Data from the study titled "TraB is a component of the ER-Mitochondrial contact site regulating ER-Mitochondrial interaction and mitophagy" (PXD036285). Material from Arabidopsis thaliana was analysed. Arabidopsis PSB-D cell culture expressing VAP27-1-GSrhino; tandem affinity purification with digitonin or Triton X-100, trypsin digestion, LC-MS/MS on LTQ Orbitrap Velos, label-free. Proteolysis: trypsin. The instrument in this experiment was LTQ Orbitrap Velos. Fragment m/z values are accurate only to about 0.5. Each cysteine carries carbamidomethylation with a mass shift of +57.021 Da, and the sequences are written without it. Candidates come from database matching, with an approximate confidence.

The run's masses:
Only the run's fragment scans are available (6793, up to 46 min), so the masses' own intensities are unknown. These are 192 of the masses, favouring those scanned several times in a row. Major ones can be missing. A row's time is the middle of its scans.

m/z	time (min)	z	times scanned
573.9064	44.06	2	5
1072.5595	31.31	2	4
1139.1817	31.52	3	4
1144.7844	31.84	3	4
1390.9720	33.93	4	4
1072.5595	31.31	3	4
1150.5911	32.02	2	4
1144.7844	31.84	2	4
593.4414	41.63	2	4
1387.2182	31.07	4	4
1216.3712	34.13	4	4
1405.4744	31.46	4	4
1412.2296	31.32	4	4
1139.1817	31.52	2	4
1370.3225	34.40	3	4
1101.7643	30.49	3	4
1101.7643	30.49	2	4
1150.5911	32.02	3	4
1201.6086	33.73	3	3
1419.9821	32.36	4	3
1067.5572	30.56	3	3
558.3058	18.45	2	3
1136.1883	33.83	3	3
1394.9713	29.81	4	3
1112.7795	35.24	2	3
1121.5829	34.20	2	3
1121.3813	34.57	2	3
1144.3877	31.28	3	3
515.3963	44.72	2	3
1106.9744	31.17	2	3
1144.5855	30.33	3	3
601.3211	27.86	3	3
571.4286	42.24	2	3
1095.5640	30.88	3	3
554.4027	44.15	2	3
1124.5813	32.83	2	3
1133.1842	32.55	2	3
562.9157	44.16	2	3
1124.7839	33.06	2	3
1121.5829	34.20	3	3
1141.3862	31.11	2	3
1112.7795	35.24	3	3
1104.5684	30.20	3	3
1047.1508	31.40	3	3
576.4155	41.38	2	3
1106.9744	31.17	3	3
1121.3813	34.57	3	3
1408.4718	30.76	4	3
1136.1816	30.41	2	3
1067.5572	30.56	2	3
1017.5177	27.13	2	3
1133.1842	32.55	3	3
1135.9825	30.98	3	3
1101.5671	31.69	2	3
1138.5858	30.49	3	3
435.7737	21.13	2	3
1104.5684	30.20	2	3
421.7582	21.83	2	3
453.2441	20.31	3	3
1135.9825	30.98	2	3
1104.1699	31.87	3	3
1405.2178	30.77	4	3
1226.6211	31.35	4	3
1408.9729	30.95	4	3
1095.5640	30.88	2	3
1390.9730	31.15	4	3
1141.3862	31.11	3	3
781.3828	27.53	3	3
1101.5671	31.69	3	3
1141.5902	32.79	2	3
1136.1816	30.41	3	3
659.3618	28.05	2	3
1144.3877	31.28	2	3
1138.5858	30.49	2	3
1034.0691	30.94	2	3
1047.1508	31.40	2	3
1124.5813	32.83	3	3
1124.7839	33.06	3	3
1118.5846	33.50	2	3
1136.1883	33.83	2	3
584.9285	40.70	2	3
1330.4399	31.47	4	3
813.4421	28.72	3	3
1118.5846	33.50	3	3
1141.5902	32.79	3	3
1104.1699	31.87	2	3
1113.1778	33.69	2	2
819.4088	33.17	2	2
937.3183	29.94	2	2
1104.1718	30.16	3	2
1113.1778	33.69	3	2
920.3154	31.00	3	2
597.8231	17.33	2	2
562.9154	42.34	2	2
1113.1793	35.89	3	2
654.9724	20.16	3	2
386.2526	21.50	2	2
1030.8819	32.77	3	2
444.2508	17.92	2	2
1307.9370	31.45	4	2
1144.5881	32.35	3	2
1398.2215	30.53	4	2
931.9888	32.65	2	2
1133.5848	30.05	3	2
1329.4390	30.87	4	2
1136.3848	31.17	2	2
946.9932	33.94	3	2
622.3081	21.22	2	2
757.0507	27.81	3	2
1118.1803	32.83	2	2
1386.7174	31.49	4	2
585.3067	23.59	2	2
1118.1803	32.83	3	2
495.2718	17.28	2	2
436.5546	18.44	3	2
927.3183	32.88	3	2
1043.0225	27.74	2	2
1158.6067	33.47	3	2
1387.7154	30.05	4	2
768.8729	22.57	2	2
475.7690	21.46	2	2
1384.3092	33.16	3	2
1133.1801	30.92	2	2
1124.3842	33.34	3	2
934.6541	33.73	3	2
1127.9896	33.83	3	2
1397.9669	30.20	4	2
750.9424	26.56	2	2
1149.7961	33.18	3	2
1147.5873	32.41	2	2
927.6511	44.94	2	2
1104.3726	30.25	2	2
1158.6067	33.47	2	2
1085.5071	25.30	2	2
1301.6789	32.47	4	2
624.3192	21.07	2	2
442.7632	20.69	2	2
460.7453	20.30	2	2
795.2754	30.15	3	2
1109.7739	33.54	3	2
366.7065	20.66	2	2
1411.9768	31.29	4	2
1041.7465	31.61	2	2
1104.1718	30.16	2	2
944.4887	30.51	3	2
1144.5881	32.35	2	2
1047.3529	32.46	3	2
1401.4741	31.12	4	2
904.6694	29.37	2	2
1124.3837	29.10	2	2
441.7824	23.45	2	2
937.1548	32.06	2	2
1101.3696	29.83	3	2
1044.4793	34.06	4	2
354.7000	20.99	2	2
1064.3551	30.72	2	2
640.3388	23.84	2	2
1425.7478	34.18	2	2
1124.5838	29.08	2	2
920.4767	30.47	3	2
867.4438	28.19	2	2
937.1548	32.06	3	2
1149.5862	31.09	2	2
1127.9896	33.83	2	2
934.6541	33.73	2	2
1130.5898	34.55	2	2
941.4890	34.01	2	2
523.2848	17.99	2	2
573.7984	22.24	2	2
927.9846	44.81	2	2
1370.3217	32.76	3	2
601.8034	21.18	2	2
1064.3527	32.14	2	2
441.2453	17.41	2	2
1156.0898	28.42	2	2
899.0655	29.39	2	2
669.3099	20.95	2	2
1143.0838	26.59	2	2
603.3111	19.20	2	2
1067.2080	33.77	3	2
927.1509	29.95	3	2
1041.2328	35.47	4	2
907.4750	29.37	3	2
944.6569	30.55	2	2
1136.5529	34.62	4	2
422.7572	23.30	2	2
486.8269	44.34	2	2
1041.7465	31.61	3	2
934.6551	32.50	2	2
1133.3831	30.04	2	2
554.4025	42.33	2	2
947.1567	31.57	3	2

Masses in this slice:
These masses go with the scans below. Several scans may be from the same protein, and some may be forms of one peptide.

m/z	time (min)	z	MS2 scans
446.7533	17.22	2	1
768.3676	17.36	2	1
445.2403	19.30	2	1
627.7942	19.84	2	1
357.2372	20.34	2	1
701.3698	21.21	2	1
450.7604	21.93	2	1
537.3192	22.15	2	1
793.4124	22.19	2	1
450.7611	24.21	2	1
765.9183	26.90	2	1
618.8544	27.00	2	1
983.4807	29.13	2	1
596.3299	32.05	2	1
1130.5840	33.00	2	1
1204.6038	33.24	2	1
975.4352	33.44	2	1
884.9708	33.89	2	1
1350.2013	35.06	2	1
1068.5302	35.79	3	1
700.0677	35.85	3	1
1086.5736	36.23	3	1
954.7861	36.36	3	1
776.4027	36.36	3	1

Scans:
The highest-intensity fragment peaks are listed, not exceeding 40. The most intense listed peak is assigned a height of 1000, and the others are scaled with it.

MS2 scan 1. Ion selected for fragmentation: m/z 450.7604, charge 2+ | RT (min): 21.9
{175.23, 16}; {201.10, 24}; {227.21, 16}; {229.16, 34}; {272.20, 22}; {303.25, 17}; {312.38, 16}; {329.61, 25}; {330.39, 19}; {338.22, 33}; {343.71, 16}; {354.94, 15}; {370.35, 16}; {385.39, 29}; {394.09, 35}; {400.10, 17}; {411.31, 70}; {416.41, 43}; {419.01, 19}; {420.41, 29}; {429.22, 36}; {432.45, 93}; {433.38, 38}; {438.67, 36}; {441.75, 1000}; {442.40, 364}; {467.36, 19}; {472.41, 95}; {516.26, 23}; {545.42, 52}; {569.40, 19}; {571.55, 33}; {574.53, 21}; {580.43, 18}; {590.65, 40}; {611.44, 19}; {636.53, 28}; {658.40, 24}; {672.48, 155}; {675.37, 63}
Peak labels: 338.22 -> b3-H2O+, 416.41 -> y3+, 441.75 -> parent-H2O++, 545.42 -> y4+, 658.40 -> y5+
Best candidate: ELIELQR
Probability correct: 0.75
Competing matches: EVVTSPLR (0.15)

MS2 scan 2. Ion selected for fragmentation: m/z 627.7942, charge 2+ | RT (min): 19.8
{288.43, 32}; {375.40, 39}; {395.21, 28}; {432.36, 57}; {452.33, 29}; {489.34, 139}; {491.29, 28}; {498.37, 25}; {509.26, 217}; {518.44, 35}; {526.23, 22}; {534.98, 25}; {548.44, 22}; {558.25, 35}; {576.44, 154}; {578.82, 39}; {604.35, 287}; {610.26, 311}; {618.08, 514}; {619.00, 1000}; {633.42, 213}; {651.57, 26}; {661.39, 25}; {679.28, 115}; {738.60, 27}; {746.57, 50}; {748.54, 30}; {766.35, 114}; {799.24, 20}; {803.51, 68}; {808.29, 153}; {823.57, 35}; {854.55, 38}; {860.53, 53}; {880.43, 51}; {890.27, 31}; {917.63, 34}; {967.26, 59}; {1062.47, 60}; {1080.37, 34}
Peak labels: 288.43 -> y2+, 375.40 -> y3+, 489.34 -> b4+, 548.44 -> a5+, 558.25 -> b5-H2O+, 576.44 -> b5+, 604.35 -> y5-H2O+, 619.00 -> parent-H2O++, 633.42 -> b6+, 661.39 -> y6-H2O+, 679.28 -> y6+, 748.54 -> y7-H2O+, 766.35 -> y7+, 880.43 -> b8+, 967.26 -> b9+, 1062.47 -> b10-H2O+, 1080.37 -> b10+
Best candidate: M[Oxidation]LDLSGCSSLR
Probability correct: 0.80
Protein: ADP-ribosyl cyclase/cyclic ADP-ribose hydrolase (C24_LOCUS18276, A0A5S9XT54), if the peptide is right

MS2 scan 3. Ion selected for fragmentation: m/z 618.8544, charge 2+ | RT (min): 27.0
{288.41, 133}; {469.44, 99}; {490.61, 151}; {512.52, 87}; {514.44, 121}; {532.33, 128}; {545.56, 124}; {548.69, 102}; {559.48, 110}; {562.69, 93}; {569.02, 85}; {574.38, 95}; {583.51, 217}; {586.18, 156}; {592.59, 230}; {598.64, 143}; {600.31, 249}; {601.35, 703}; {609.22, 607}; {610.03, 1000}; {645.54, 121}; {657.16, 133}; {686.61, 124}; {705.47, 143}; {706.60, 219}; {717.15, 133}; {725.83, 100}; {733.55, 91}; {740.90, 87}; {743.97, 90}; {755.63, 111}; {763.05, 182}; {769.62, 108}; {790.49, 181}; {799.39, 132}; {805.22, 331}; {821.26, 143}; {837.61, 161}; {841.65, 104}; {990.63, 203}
Peak labels: 514.44 -> b5-H2O+, 532.33 -> b5+, 545.56 -> y10++, 574.38 -> y5-H2O+, 610.03 -> parent-H2O++, 645.54 -> b6+, 705.47 -> y6+, 990.63 -> y9+
Best candidate: FVATLITALCK
Probability correct: 0.90
Protein: Small ribosomal subunit protein mS80 (rPPR6) (At3g02650, P0C896)

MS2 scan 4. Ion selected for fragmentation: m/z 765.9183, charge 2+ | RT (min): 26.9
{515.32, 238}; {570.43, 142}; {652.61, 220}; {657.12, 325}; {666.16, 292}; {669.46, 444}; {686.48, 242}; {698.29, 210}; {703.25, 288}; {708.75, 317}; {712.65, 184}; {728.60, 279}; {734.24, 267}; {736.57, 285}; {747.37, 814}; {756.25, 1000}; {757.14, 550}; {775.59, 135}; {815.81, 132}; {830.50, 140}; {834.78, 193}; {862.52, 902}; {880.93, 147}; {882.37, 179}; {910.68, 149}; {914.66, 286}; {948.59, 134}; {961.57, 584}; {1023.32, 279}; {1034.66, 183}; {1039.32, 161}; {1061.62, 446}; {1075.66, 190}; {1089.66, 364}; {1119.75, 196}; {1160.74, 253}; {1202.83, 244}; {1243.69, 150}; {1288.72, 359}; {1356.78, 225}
Peak labels: 515.32 -> y4+, 570.43 -> b5+, 666.16 -> y11++, 669.46 -> b6+, 775.59 -> y6+, 862.52 -> y7+, 961.57 -> y8+, 1089.66 -> y9+, 1202.83 -> y10+, 1243.69 -> b11+, 1356.78 -> b12+
Best candidate: SLQLQVSEMNLLR
Probability correct: 0.99
Protein: Nuclear-pore anchor (NUA, A4GSN8)

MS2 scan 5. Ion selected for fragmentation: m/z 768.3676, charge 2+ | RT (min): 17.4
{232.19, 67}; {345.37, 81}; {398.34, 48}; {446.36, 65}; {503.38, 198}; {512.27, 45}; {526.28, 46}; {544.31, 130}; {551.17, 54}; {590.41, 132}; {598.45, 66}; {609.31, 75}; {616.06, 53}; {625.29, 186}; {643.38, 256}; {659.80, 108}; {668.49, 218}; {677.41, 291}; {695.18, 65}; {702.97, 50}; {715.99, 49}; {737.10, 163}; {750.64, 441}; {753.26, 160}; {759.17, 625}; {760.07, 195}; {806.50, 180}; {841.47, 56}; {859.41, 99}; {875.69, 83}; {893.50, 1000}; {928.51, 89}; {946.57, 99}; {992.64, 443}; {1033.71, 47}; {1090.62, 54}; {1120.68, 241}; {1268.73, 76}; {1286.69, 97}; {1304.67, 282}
Peak labels: 232.19 -> y2+, 345.37 -> y3+, 398.34 -> b4-H2O+, 446.36 -> y4+, 503.38 -> y5+, 526.28 -> b5-H2O+, 544.31 -> b5+, 590.41 -> y6+, 616.06 -> y12-H2O++, 625.29 -> b6-H2O+, 643.38 -> b6+, 668.49 -> y13++, 677.41 -> y7+, 759.17 -> parent-H2O++, 806.50 -> y8+, 841.47 -> b8-H2O+, 859.41 -> b8+, 893.50 -> y9+, 928.51 -> b9-H2O+, 946.57 -> b9+, 992.64 -> y10+, 1033.71 -> b10+, 1090.62 -> b11+, 1120.68 -> y11+, 1286.69 -> b13-H2O+, 1304.67 -> b13+
Best candidate: AESQQVSESSGTIGR
Probability correct: 0.99
Protein: Exocyst complex component SEC10a (SEC10a, X5JA13) (or a close relative)

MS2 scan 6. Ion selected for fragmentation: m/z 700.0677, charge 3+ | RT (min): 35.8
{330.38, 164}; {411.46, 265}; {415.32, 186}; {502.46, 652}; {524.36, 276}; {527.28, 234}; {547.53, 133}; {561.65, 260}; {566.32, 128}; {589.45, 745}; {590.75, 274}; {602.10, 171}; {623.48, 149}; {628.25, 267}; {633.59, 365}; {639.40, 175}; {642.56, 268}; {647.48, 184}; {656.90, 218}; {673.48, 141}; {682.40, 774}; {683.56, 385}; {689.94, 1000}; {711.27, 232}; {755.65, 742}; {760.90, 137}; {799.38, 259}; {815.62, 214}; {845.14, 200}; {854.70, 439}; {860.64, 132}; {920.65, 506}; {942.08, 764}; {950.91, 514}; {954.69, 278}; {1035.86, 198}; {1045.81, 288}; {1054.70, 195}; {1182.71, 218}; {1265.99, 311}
Peak labels: 411.46 -> b4+, 502.46 -> y4+, 524.36 -> b5+, 527.28 -> b10++, 589.45 -> y5+, 633.59 -> b12-H2O++, 639.40 -> b6+, 642.56 -> b12++, 689.94 -> b13-H2O++, 755.65 -> b14++, 799.38 -> b15++, 815.62 -> y7+, 854.70 -> b16-H2O++, 950.91 -> y17++, 954.69 -> b9+, 1045.81 -> y9+, 1182.71 -> b11+
Best candidate: VVLVIDEEGVETLLSELLK
Probability correct: 0.99
Protein: Protein ILITYHIA (ILA, F4I893)

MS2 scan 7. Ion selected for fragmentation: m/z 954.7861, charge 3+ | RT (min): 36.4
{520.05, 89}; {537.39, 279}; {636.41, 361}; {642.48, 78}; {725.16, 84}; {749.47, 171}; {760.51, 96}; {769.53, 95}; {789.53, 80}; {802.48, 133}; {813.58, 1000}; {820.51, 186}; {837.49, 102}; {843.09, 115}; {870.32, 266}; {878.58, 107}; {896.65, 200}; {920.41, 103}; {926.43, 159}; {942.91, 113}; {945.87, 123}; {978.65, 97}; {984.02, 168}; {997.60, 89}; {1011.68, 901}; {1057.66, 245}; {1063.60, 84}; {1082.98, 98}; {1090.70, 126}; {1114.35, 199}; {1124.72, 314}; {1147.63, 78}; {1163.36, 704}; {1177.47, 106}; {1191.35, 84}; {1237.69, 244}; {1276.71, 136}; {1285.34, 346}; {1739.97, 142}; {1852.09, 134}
Peak labels: 537.39 -> y4+, 636.41 -> y5+, 749.47 -> y6+, 760.51 -> y13-H2O++, 769.53 -> y13++, 802.48 -> b8-H2O+, 813.58 -> b16++, 820.51 -> b8+, 843.09 -> y14++, 870.32 -> b17++, 878.58 -> y7-H2O+, 896.65 -> y7+, 926.43 -> b18++, 984.02 -> b19++, 1011.68 -> y8+, 1057.66 -> b20++, 1063.60 -> b11+, 1114.35 -> b21++, 1124.72 -> y9+, 1163.36 -> b22++, 1237.69 -> y10+, 1285.34 -> b24++, 1852.09 -> b18+
Best candidate: ATNGDTFLGGEDFDNALLDFLVNEFK
Probability correct: 0.90
Protein: Heat shock 70 kDa protein 10, mitochondrial (HSP70-10, Q9LDZ0)

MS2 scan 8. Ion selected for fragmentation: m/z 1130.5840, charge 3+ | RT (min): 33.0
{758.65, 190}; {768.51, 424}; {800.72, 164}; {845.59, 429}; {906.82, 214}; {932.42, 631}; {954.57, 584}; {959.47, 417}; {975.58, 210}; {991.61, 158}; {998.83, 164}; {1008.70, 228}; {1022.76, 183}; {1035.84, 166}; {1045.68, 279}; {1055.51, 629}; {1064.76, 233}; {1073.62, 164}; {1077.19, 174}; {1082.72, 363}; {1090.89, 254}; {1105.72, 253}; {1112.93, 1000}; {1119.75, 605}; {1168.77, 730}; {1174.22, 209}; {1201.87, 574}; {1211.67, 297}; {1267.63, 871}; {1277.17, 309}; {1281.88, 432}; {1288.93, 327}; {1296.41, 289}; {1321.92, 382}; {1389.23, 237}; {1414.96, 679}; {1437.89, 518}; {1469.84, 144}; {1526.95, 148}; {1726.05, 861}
Peak labels: no ion series assigned
Best candidate: unknown

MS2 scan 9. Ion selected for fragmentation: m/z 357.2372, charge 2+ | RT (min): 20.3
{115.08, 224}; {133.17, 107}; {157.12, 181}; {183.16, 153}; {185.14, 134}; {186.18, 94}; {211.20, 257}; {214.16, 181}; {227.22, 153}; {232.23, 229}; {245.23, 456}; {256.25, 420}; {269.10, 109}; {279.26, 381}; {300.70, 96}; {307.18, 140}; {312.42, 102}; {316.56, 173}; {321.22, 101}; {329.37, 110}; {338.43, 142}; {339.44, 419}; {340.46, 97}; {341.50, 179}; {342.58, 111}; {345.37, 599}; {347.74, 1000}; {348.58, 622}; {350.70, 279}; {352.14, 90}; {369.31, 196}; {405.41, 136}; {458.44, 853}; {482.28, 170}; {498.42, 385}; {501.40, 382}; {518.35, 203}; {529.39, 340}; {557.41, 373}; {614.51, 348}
Peak labels: 157.12 -> b2+, 214.16 -> y2-H2O+, 232.23 -> y2+, 256.25 -> b3+, 279.26 -> y5++, 345.37 -> y3+, 369.31 -> b4+, 458.44 -> y4+, 482.28 -> b5+, 557.41 -> y5+, 614.51 -> y6+
Best candidate: VGVIIGR
Probability correct: 0.50
Competing matches: GVVLIGR (0.35)
Protein: hypothetical protein (AT9943_LOCUS2835, A0A7G2DXR5), if the peptide is right

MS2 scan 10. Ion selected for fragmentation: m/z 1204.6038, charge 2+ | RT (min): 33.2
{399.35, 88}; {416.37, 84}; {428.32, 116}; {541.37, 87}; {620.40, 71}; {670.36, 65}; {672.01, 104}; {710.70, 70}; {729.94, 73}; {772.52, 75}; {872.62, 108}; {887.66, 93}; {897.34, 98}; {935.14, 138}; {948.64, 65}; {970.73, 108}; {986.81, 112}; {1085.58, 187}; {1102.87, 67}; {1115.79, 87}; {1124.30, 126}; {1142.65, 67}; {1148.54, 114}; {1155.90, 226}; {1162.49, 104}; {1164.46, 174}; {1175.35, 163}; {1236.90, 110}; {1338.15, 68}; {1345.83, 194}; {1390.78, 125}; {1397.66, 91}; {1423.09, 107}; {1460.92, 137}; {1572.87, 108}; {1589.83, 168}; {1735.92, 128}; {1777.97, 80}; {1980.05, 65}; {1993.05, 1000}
Peak labels: 399.35 -> y4-NH3+, 416.37 -> y4+, 428.32 -> b4+, 541.37 -> b5+, 772.52 -> y7+, 887.66 -> y8+, 948.64 -> b8+, 986.81 -> y9+, 1085.58 -> y10+, 1148.54 -> y20++ or a10+, 1345.83 -> y12+, 1460.92 -> y13+, 1572.87 -> y14-NH3+, 1589.83 -> y14+, 1993.05 -> b17+
Best candidate: [Acetyl]-ASNIIMFEDIFVVDKLDPDGK
Probability correct: 0.99
Protein: DNA-directed RNA polymerases II, IV and V subunit 8B (NRPB8B, Q9M1A8)

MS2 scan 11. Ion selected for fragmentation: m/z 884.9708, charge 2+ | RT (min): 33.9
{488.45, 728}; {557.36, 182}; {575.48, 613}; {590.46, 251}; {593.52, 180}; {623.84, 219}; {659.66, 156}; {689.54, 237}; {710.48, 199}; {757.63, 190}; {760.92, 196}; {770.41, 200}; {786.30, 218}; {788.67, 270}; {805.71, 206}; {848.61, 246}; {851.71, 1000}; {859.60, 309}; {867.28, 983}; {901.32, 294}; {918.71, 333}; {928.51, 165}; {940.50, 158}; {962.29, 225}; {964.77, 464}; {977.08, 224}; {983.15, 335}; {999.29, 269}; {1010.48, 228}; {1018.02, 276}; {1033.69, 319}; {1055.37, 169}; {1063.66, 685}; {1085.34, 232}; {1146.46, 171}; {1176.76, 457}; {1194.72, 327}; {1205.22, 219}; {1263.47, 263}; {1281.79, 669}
Peak labels: 488.45 -> y4+, 575.48 -> y5+, 593.52 -> b5+, 689.54 -> b6-NH3+, 805.71 -> b7+, 851.71 -> y7+, 918.71 -> b8+, 964.77 -> y8+, 1063.66 -> y9+, 1176.76 -> y10+, 1194.72 -> b10+, 1281.79 -> b11+
Best candidate: TNDMMLVIYLSSLIR
Probability correct: 0.90
Protein: 26S proteasome non-ATPase regulatory subunit 7 homolog A (RPN8A, O24412) (or a close relative)

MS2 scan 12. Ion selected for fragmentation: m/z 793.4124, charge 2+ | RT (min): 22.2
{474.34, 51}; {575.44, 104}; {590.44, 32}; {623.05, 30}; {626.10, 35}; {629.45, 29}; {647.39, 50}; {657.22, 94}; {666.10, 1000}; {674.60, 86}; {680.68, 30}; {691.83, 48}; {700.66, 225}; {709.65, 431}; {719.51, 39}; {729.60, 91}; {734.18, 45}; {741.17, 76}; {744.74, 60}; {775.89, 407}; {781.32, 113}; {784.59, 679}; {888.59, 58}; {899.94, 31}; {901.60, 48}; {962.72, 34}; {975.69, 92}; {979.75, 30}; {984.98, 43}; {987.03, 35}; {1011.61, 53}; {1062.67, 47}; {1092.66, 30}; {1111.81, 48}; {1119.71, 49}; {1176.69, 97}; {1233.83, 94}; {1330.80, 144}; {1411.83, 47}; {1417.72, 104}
Peak labels: 474.34 -> y4+, 575.44 -> y5+, 657.22 -> y14-H2O++, 666.10 -> y14++, 674.60 -> y6+, 700.66 -> y15-H2O++, 709.65 -> y15++, 781.32 -> b10-H2O+, 784.59 -> parent-H2O++, 888.59 -> y8+, 975.69 -> y9+, 1011.61 -> b12+, 1062.67 -> y10+, 1119.71 -> y11+, 1176.69 -> y12+, 1233.83 -> y13+, 1330.80 -> y14+, 1411.83 -> b16+, 1417.72 -> y15+
Best candidate: APSPGGGSSTIVTLADR
Probability correct: 0.99
Protein: Nuclear-pore anchor (NUA, A4GSN8)

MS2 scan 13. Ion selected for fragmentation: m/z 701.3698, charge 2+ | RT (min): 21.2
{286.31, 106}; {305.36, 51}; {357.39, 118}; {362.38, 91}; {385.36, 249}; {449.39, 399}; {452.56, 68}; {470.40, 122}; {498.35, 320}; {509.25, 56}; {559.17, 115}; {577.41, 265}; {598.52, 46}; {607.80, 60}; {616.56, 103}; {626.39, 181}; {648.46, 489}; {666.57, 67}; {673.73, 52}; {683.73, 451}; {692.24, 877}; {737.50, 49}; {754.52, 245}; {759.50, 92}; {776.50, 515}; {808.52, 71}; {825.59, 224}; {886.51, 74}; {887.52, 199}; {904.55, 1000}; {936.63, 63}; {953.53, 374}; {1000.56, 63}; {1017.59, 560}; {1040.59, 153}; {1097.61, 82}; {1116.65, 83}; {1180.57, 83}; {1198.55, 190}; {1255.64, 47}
Peak labels: 286.31 -> b3+, 305.36 -> y3+, 357.39 -> a4+, 362.38 -> y4+, 385.36 -> b4+, 449.39 -> y5+, 470.40 -> a5+, 498.35 -> b5+, 509.25 -> y10++, 559.17 -> y11++, 577.41 -> y6+, 598.52 -> a6+, 616.56 -> y12++, 626.39 -> b6+, 648.46 -> y7+, 692.24 -> parent-H2O++, 737.50 -> b7-NH3+, 754.52 -> b7+, 759.50 -> y8-NH3+, 776.50 -> y8+, 808.52 -> b8-NH3+, 825.59 -> b8+, 886.51 -> y9-H2O+, 887.52 -> y9-NH3+, 904.55 -> y9+, 936.63 -> b9-NH3+, 953.53 -> b9+, 1000.56 -> y10-NH3+, 1017.59 -> y10+, 1040.59 -> b10+, 1097.61 -> b11+, 1116.65 -> y11+, 1255.64 -> b13+
Best candidate: GLDVIQQAQSGTGK
Probability correct: 0.99
Protein: Eukaryotic initiation factor 4A-2 (TIF4A-2, P41377) (or a close relative)

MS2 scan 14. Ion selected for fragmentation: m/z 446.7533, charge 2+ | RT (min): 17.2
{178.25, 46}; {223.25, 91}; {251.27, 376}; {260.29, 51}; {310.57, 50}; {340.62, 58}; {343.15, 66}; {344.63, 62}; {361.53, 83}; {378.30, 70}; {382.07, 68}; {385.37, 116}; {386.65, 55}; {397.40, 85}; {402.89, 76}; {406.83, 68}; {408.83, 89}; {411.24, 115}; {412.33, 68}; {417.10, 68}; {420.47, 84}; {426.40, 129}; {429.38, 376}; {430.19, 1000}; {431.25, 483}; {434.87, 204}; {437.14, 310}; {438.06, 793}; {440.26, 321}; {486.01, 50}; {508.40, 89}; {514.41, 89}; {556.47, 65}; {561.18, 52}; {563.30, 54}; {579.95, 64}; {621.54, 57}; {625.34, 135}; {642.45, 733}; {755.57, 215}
Peak labels: 223.25 -> a2+, 251.27 -> b2+, 378.30 -> y6++, 385.37 -> y3+, 438.06 -> parent-H2O++, 508.40 -> b4+, 514.41 -> y4+, 621.54 -> b5+, 625.34 -> y5-NH3+, 642.45 -> y5+, 755.57 -> y6+
Best candidate: HLQEIPR
Probability correct: 0.98
Protein: E3 ubiquitin-protein ligase KEG (KEG, Q9FY48)

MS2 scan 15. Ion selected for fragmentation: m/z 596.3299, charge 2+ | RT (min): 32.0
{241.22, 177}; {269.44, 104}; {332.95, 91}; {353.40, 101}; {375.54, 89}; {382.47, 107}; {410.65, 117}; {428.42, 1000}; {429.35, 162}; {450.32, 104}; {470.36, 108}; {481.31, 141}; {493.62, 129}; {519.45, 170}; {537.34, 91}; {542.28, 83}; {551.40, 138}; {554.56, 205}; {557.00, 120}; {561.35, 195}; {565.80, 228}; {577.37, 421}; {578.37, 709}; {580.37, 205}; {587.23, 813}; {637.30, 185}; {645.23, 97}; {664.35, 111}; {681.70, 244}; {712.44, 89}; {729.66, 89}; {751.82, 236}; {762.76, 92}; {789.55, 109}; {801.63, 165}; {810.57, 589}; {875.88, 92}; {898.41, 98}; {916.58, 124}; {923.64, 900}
Peak labels: no ion series assigned
Best candidate: unassigned

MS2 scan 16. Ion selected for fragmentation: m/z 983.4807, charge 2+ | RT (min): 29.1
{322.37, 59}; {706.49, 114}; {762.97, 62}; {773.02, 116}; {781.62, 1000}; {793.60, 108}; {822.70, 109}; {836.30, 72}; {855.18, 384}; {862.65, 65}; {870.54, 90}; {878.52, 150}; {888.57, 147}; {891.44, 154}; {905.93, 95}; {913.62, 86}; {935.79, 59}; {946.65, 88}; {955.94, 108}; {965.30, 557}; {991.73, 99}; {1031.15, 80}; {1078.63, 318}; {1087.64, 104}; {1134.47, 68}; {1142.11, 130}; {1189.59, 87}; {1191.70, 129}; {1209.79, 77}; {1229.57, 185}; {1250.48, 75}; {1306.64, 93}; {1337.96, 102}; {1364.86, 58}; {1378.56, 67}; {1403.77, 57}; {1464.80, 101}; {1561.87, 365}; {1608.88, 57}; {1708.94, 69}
Peak labels: 322.37 -> y2+, 706.49 -> y6+, 781.62 -> y15++, 855.18 -> y16++, 870.54 -> b8-H2O+, 878.52 -> y8+, 888.57 -> b8+, 991.73 -> y9+, 1078.63 -> y10+, 1191.70 -> y11+, 1306.64 -> y12+, 1464.80 -> y14+, 1561.87 -> y15+, 1708.94 -> y16+
Best candidate: EQFPGTDISLGDAEAIFR
Probability correct: 0.99
Protein: Dolichyl-diphosphooligosaccharide--protein glycosyltransferase subunit 2 (C24_LOCUS18718, A0A5S9XUD4)

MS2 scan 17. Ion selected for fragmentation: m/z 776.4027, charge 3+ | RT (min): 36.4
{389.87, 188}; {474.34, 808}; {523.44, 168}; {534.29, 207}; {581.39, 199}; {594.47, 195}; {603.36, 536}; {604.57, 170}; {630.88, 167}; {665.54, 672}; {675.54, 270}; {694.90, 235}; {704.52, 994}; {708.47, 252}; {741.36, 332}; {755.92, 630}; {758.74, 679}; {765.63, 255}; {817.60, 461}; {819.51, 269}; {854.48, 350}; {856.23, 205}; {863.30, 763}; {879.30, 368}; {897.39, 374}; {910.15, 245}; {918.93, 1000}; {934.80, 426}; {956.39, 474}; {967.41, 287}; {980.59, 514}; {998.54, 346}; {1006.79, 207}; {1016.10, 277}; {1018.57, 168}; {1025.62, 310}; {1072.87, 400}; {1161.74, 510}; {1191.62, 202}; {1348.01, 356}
Peak labels: 474.34 -> y4+, 581.39 -> b10++, 603.36 -> y5+, 665.54 -> b12-H2O++, 704.52 -> y6+, 755.92 -> b13++, 817.60 -> y7+, 819.51 -> b7+, 863.30 -> b15++, 934.80 -> b8+, 956.39 -> b17++, 980.59 -> y8+, 998.54 -> y17++, 1161.74 -> b10+, 1348.01 -> b12+
Best candidate: AIFTCLLDQVSVYITEGLER
Probability correct: 0.90
Protein: Exocyst complex component SEC10a (SEC10a, X5JA13) (or a close relative)

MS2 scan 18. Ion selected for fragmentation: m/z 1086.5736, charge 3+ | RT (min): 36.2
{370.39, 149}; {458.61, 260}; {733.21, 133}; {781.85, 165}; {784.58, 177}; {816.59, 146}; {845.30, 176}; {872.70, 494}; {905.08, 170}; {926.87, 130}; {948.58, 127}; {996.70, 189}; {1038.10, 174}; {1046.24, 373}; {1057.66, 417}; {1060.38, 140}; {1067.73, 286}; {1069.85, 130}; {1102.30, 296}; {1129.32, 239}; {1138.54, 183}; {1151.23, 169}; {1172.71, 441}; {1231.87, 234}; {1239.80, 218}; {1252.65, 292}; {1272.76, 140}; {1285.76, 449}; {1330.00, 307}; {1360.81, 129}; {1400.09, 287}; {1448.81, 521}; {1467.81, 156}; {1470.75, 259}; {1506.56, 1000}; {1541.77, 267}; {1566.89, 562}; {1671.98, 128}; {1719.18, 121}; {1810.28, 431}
Peak labels: 370.39 -> b4+, 845.30 -> y15++, 872.70 -> y8+, 1057.66 -> y10+, 1172.71 -> y11+, 1285.76 -> y12+, 1330.00 -> y25-H2O++, 1400.09 -> b27++, 1448.81 -> y13+, 1467.81 -> b15+, 1541.77 -> b30++, 1566.89 -> b16+, 1671.98 -> y15-H2O+
Best candidate: NIAAPLDPAAFSDALVQIYLDNAGDLELVAR as its M+2 isotope
Probability correct: 0.80
Competing matches: NIAAPLDPAAFSDALVQ[Deamidated]IYLDNAGDLELVAR as its M+1 isotope (0.05)
Protein: a variant or close relative of Gb|AAD26879.1 (Q9FG63)

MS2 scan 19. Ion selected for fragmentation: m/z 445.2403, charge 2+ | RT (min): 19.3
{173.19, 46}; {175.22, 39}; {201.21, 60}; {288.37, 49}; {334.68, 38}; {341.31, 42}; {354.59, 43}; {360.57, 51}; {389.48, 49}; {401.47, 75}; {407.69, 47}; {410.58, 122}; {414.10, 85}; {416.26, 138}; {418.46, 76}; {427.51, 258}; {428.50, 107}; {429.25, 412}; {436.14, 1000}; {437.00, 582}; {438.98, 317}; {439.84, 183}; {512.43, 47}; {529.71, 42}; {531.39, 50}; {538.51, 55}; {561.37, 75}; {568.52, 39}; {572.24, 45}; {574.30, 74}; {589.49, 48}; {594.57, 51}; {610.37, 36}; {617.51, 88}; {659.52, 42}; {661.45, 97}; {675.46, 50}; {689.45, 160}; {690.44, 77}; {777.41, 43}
Peak labels: 173.19 -> a2+, 175.22 -> y1+, 201.21 -> b2+, 416.26 -> b5+, 436.14 -> parent-H2O++, 689.45 -> y7+, 690.44 -> y7+ isotope
Best candidate: SISAGDALR
Probability correct: 0.95
Protein: Translation initiation factor eIF2B subunit epsilon (At2g34970, O64760)

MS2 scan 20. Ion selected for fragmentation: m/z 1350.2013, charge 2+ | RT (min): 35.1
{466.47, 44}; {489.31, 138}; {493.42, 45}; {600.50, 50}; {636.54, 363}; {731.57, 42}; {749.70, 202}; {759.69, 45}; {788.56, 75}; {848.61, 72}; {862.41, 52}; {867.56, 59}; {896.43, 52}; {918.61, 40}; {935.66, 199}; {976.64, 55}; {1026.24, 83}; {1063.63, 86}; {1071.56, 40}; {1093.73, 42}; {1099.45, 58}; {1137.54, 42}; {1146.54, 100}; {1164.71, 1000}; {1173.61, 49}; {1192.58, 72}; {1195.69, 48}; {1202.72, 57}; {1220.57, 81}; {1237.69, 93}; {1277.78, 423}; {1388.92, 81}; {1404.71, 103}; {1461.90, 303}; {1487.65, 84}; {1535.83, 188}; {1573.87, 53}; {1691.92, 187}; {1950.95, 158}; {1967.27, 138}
Peak labels: 489.31 -> y4+, 636.54 -> y5+, 848.61 -> y7+, 918.61 -> y8-NH3+, 935.66 -> y8+, 1063.63 -> y9+, 1137.54 -> b9+, 1164.71 -> y10+, 1220.57 -> b10-H2O+, 1277.78 -> y11+, 1404.71 -> b12-H2O+, 1461.90 -> y13+, 1535.83 -> b13+, 1691.92 -> y15+, 1950.95 -> b17+
Best candidate: LETLCDLYETLAITQSVIFVNTR
Probability correct: 0.99
Protein: Eukaryotic initiation factor 4A-2 (TIF4A-2, P41377) (or a close relative)

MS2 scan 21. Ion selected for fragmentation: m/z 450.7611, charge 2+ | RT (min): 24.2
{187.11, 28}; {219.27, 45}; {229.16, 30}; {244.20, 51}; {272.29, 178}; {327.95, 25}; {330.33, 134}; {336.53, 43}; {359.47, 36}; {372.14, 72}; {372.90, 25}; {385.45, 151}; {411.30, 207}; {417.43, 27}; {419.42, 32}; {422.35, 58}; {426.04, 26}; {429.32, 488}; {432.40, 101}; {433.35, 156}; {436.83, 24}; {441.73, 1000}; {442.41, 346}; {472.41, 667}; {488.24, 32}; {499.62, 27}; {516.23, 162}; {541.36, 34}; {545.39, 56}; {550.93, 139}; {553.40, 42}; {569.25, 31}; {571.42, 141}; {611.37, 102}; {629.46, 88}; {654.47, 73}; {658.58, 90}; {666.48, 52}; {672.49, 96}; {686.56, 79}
Peak labels: 229.16 -> b2+, 385.45 -> y3+, 411.30 -> b4-H2O+, 429.32 -> b4+, 441.73 -> parent-H2O++, 472.41 -> y4+, 516.23 -> b5+, 654.47 -> y6-H2O+, 672.49 -> y6+
Best candidate: EVVTSPLR
Probability correct: 0.65
Competing matches: EVTVSPLR (0.20)
Protein: Thylakoid lumenal 15 kDa protein 1, chloroplastic (At2g44920, O22160), if the peptide is right

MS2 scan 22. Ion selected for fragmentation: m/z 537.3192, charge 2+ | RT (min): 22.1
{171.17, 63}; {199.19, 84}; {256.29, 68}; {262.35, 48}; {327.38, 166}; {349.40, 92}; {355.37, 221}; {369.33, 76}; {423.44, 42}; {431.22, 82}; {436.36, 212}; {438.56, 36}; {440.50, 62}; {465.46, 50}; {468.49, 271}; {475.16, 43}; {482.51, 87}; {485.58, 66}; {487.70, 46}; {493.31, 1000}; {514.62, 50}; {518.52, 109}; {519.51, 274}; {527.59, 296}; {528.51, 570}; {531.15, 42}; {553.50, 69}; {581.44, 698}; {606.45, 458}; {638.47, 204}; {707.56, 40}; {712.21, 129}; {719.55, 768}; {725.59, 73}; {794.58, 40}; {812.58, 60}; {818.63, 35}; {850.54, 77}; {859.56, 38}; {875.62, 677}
Peak labels: 171.17 -> a2+, 199.19 -> b2+, 256.29 -> b3+, 262.35 -> y2+, 327.38 -> a4+, 349.40 -> y3+, 355.37 -> b4+, 436.36 -> y4+, 438.56 -> y9++, 440.50 -> a5+, 468.49 -> b5+, 493.31 -> y5+, 528.51 -> parent-H2O++, 553.50 -> a6+, 581.44 -> b6+, 606.45 -> y6+, 638.47 -> b7+, 707.56 -> b8-H2O+, 719.55 -> y7+, 725.59 -> b8+, 794.58 -> b9-H2O+, 812.58 -> b9+, 818.63 -> y8+, 875.62 -> y9+
Best candidate: VVGVLLGSSSR
Probability correct: 0.99
Protein: 26S proteasome non-ATPase regulatory subunit 7 homolog A (RPN8A, O24412) (or a close relative)

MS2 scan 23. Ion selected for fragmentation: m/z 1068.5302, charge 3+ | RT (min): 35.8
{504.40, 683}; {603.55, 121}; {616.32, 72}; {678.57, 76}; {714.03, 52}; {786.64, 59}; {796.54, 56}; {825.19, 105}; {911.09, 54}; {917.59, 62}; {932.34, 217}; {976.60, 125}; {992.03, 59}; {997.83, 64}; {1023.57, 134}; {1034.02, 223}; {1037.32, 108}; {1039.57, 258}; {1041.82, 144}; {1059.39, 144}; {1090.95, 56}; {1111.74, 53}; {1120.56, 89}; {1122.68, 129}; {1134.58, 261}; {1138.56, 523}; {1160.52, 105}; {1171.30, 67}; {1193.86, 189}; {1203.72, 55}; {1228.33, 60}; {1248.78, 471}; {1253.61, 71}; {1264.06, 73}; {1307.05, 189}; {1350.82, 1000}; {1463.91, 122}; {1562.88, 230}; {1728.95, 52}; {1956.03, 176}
Peak labels: 504.40 -> y4+, 603.55 -> y5+, 678.57 -> b6+, 825.19 -> b7+, 932.34 -> y16++, 1034.02 -> y18++, 1039.57 -> b9+, 1120.56 -> b10-H2O+, 1134.58 -> y10+, 1138.56 -> b10+, 1171.30 -> b21++, 1248.78 -> y11+, 1253.61 -> b11+, 1264.06 -> y22++, 1350.82 -> b24++, 1463.91 -> b26-H2O++, 1728.95 -> b15+, 1956.03 -> b17+
Best candidate: AAFECVFTLVDSCLDQVNPSSFIVPFLK
Probability correct: 0.90
Protein: Cullin-associated NEDD8-dissociated protein 1 (CAND1, Q8L5Y6)

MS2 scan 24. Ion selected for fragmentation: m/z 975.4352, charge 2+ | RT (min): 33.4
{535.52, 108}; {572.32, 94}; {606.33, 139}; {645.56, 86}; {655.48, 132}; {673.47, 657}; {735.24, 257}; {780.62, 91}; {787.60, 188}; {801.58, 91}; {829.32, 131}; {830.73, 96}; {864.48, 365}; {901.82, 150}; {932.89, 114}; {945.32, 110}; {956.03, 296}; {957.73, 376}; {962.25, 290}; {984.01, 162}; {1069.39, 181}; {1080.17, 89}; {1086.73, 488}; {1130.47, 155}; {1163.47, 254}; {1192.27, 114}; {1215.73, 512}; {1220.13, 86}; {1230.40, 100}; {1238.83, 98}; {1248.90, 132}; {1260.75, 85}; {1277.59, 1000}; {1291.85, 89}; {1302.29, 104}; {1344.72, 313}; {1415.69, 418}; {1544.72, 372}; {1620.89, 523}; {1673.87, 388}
Peak labels: 535.52 -> y4+, 606.33 -> y5+, 645.56 -> a6+, 655.48 -> b6-H2O+, 673.47 -> b6+, 735.24 -> y6+, 787.60 -> b7+, 864.48 -> y7+, 1086.73 -> b9+, 1163.47 -> y9+, 1215.73 -> b10+, 1277.59 -> y10+, 1344.72 -> b11+, 1415.69 -> b12+, 1544.72 -> b13+, 1620.89 -> y13+, 1673.87 -> b14+
Best candidate: SLEPFVNWLEEAEEEE
Probability correct: 0.99
Protein: Gb|AAD26879.1 (Q9FG63)

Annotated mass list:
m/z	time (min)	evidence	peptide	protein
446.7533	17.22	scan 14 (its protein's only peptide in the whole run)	HLQEIPR	KEG (rests on one peptide)
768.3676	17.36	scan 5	AESQQVSESSGTIGR	SEC10a (or a close relative)
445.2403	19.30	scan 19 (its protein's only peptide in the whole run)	SISAGDALR	Translation initiation factor eIF2B subunit epsilon (O64760) (rests on one peptide)
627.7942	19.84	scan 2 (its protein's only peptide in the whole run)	M[Oxidation]LDLSGCSSLR (uncertain)	ADP-ribosyl cyclase/cyclic ADP-ribose hydrolase (A0A5S9XT54), if the peptide is right (rests on one peptide)
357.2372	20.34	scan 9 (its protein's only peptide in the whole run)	VGVIIGR (only a guess)	hypothetical protein (A0A7G2DXR5), if the peptide is right (rests on one peptide)
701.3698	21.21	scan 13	GLDVIQQAQSGTGK	TIF4A-2 (or a close relative)
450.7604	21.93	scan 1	ELIELQR (uncertain)	-
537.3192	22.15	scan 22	VVGVLLGSSSR	RPN8A (or a close relative)
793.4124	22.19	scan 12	APSPGGGSSTIVTLADR	NUA
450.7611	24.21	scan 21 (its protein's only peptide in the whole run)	EVVTSPLR (uncertain)	At2g44920, if the peptide is right (rests on one peptide)
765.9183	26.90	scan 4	SLQLQVSEMNLLR	NUA
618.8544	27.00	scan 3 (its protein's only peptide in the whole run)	FVATLITALCK	At3g02650 (rests on one peptide)
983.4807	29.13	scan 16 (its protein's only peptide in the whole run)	EQFPGTDISLGDAEAIFR	Dolichyl-diphosphooligosaccharide--protein glycosyltransferase subunit 2 (A0A5S9XUD4) (rests on one peptide)
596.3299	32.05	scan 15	no label	-
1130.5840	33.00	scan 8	no label	-
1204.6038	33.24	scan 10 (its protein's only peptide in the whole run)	[Acetyl]-ASNIIMFEDIFVVDKLDPDGK	NRPB8B (rests on one peptide)
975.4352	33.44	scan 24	SLEPFVNWLEEAEEEE	Gb|AAD26879.1 (Q9FG63)
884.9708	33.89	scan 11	TNDMMLVIYLSSLIR	RPN8A (or a close relative)
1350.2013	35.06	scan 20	LETLCDLYETLAITQSVIFVNTR	TIF4A-2 (or a close relative)
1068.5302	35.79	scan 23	AAFECVFTLVDSCLDQVNPSSFIVPFLK	CAND1
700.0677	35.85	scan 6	VVLVIDEEGVETLLSELLK	ILA
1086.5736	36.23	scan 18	NIAAPLDPAAFSDALVQIYLDNAGDLELVAR as its M+2 isotope (uncertain)	a variant or close relative of Gb|AAD26879.1 (Q9FG63)
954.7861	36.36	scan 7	ATNGDTFLGGEDFDNALLDFLVNEFK	HSP70-10
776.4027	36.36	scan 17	AIFTCLLDQVSVYITEGLER	SEC10a (or a close relative)

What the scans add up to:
- Scans 4 and 12: 2 peptides of Nuclear-pore anchor (NUA, A4GSN8). These scans cover residues 1266-1278 and 2020-2036 of its 2093 residues.
- Scans 5 and 17: 2 peptides of Exocyst complex component SEC10a (SEC10a, X5JA13). These scans cover residues 469-483 and 531-550 of its 825 residues. Each could also come from a close relative.
- Scans 11 and 22: 2 peptides of 26S proteasome non-ATPase regulatory subunit 7 homolog A (RPN8A, O24412). These scans cover residues 42-52 and 261-275 of its 308 residues. Each could also come from a close relative.
- Scans 13 and 20: 2 peptides of Eukaryotic initiation factor 4A-2 (TIF4A-2, P41377). These scans cover residues 76-89 and 266-288 of its 412 residues. Each could also come from a close relative.
- Scans 18 and 24: 2 peptides of Gb|AAD26879.1 (Q9FG63) or of its close relatives.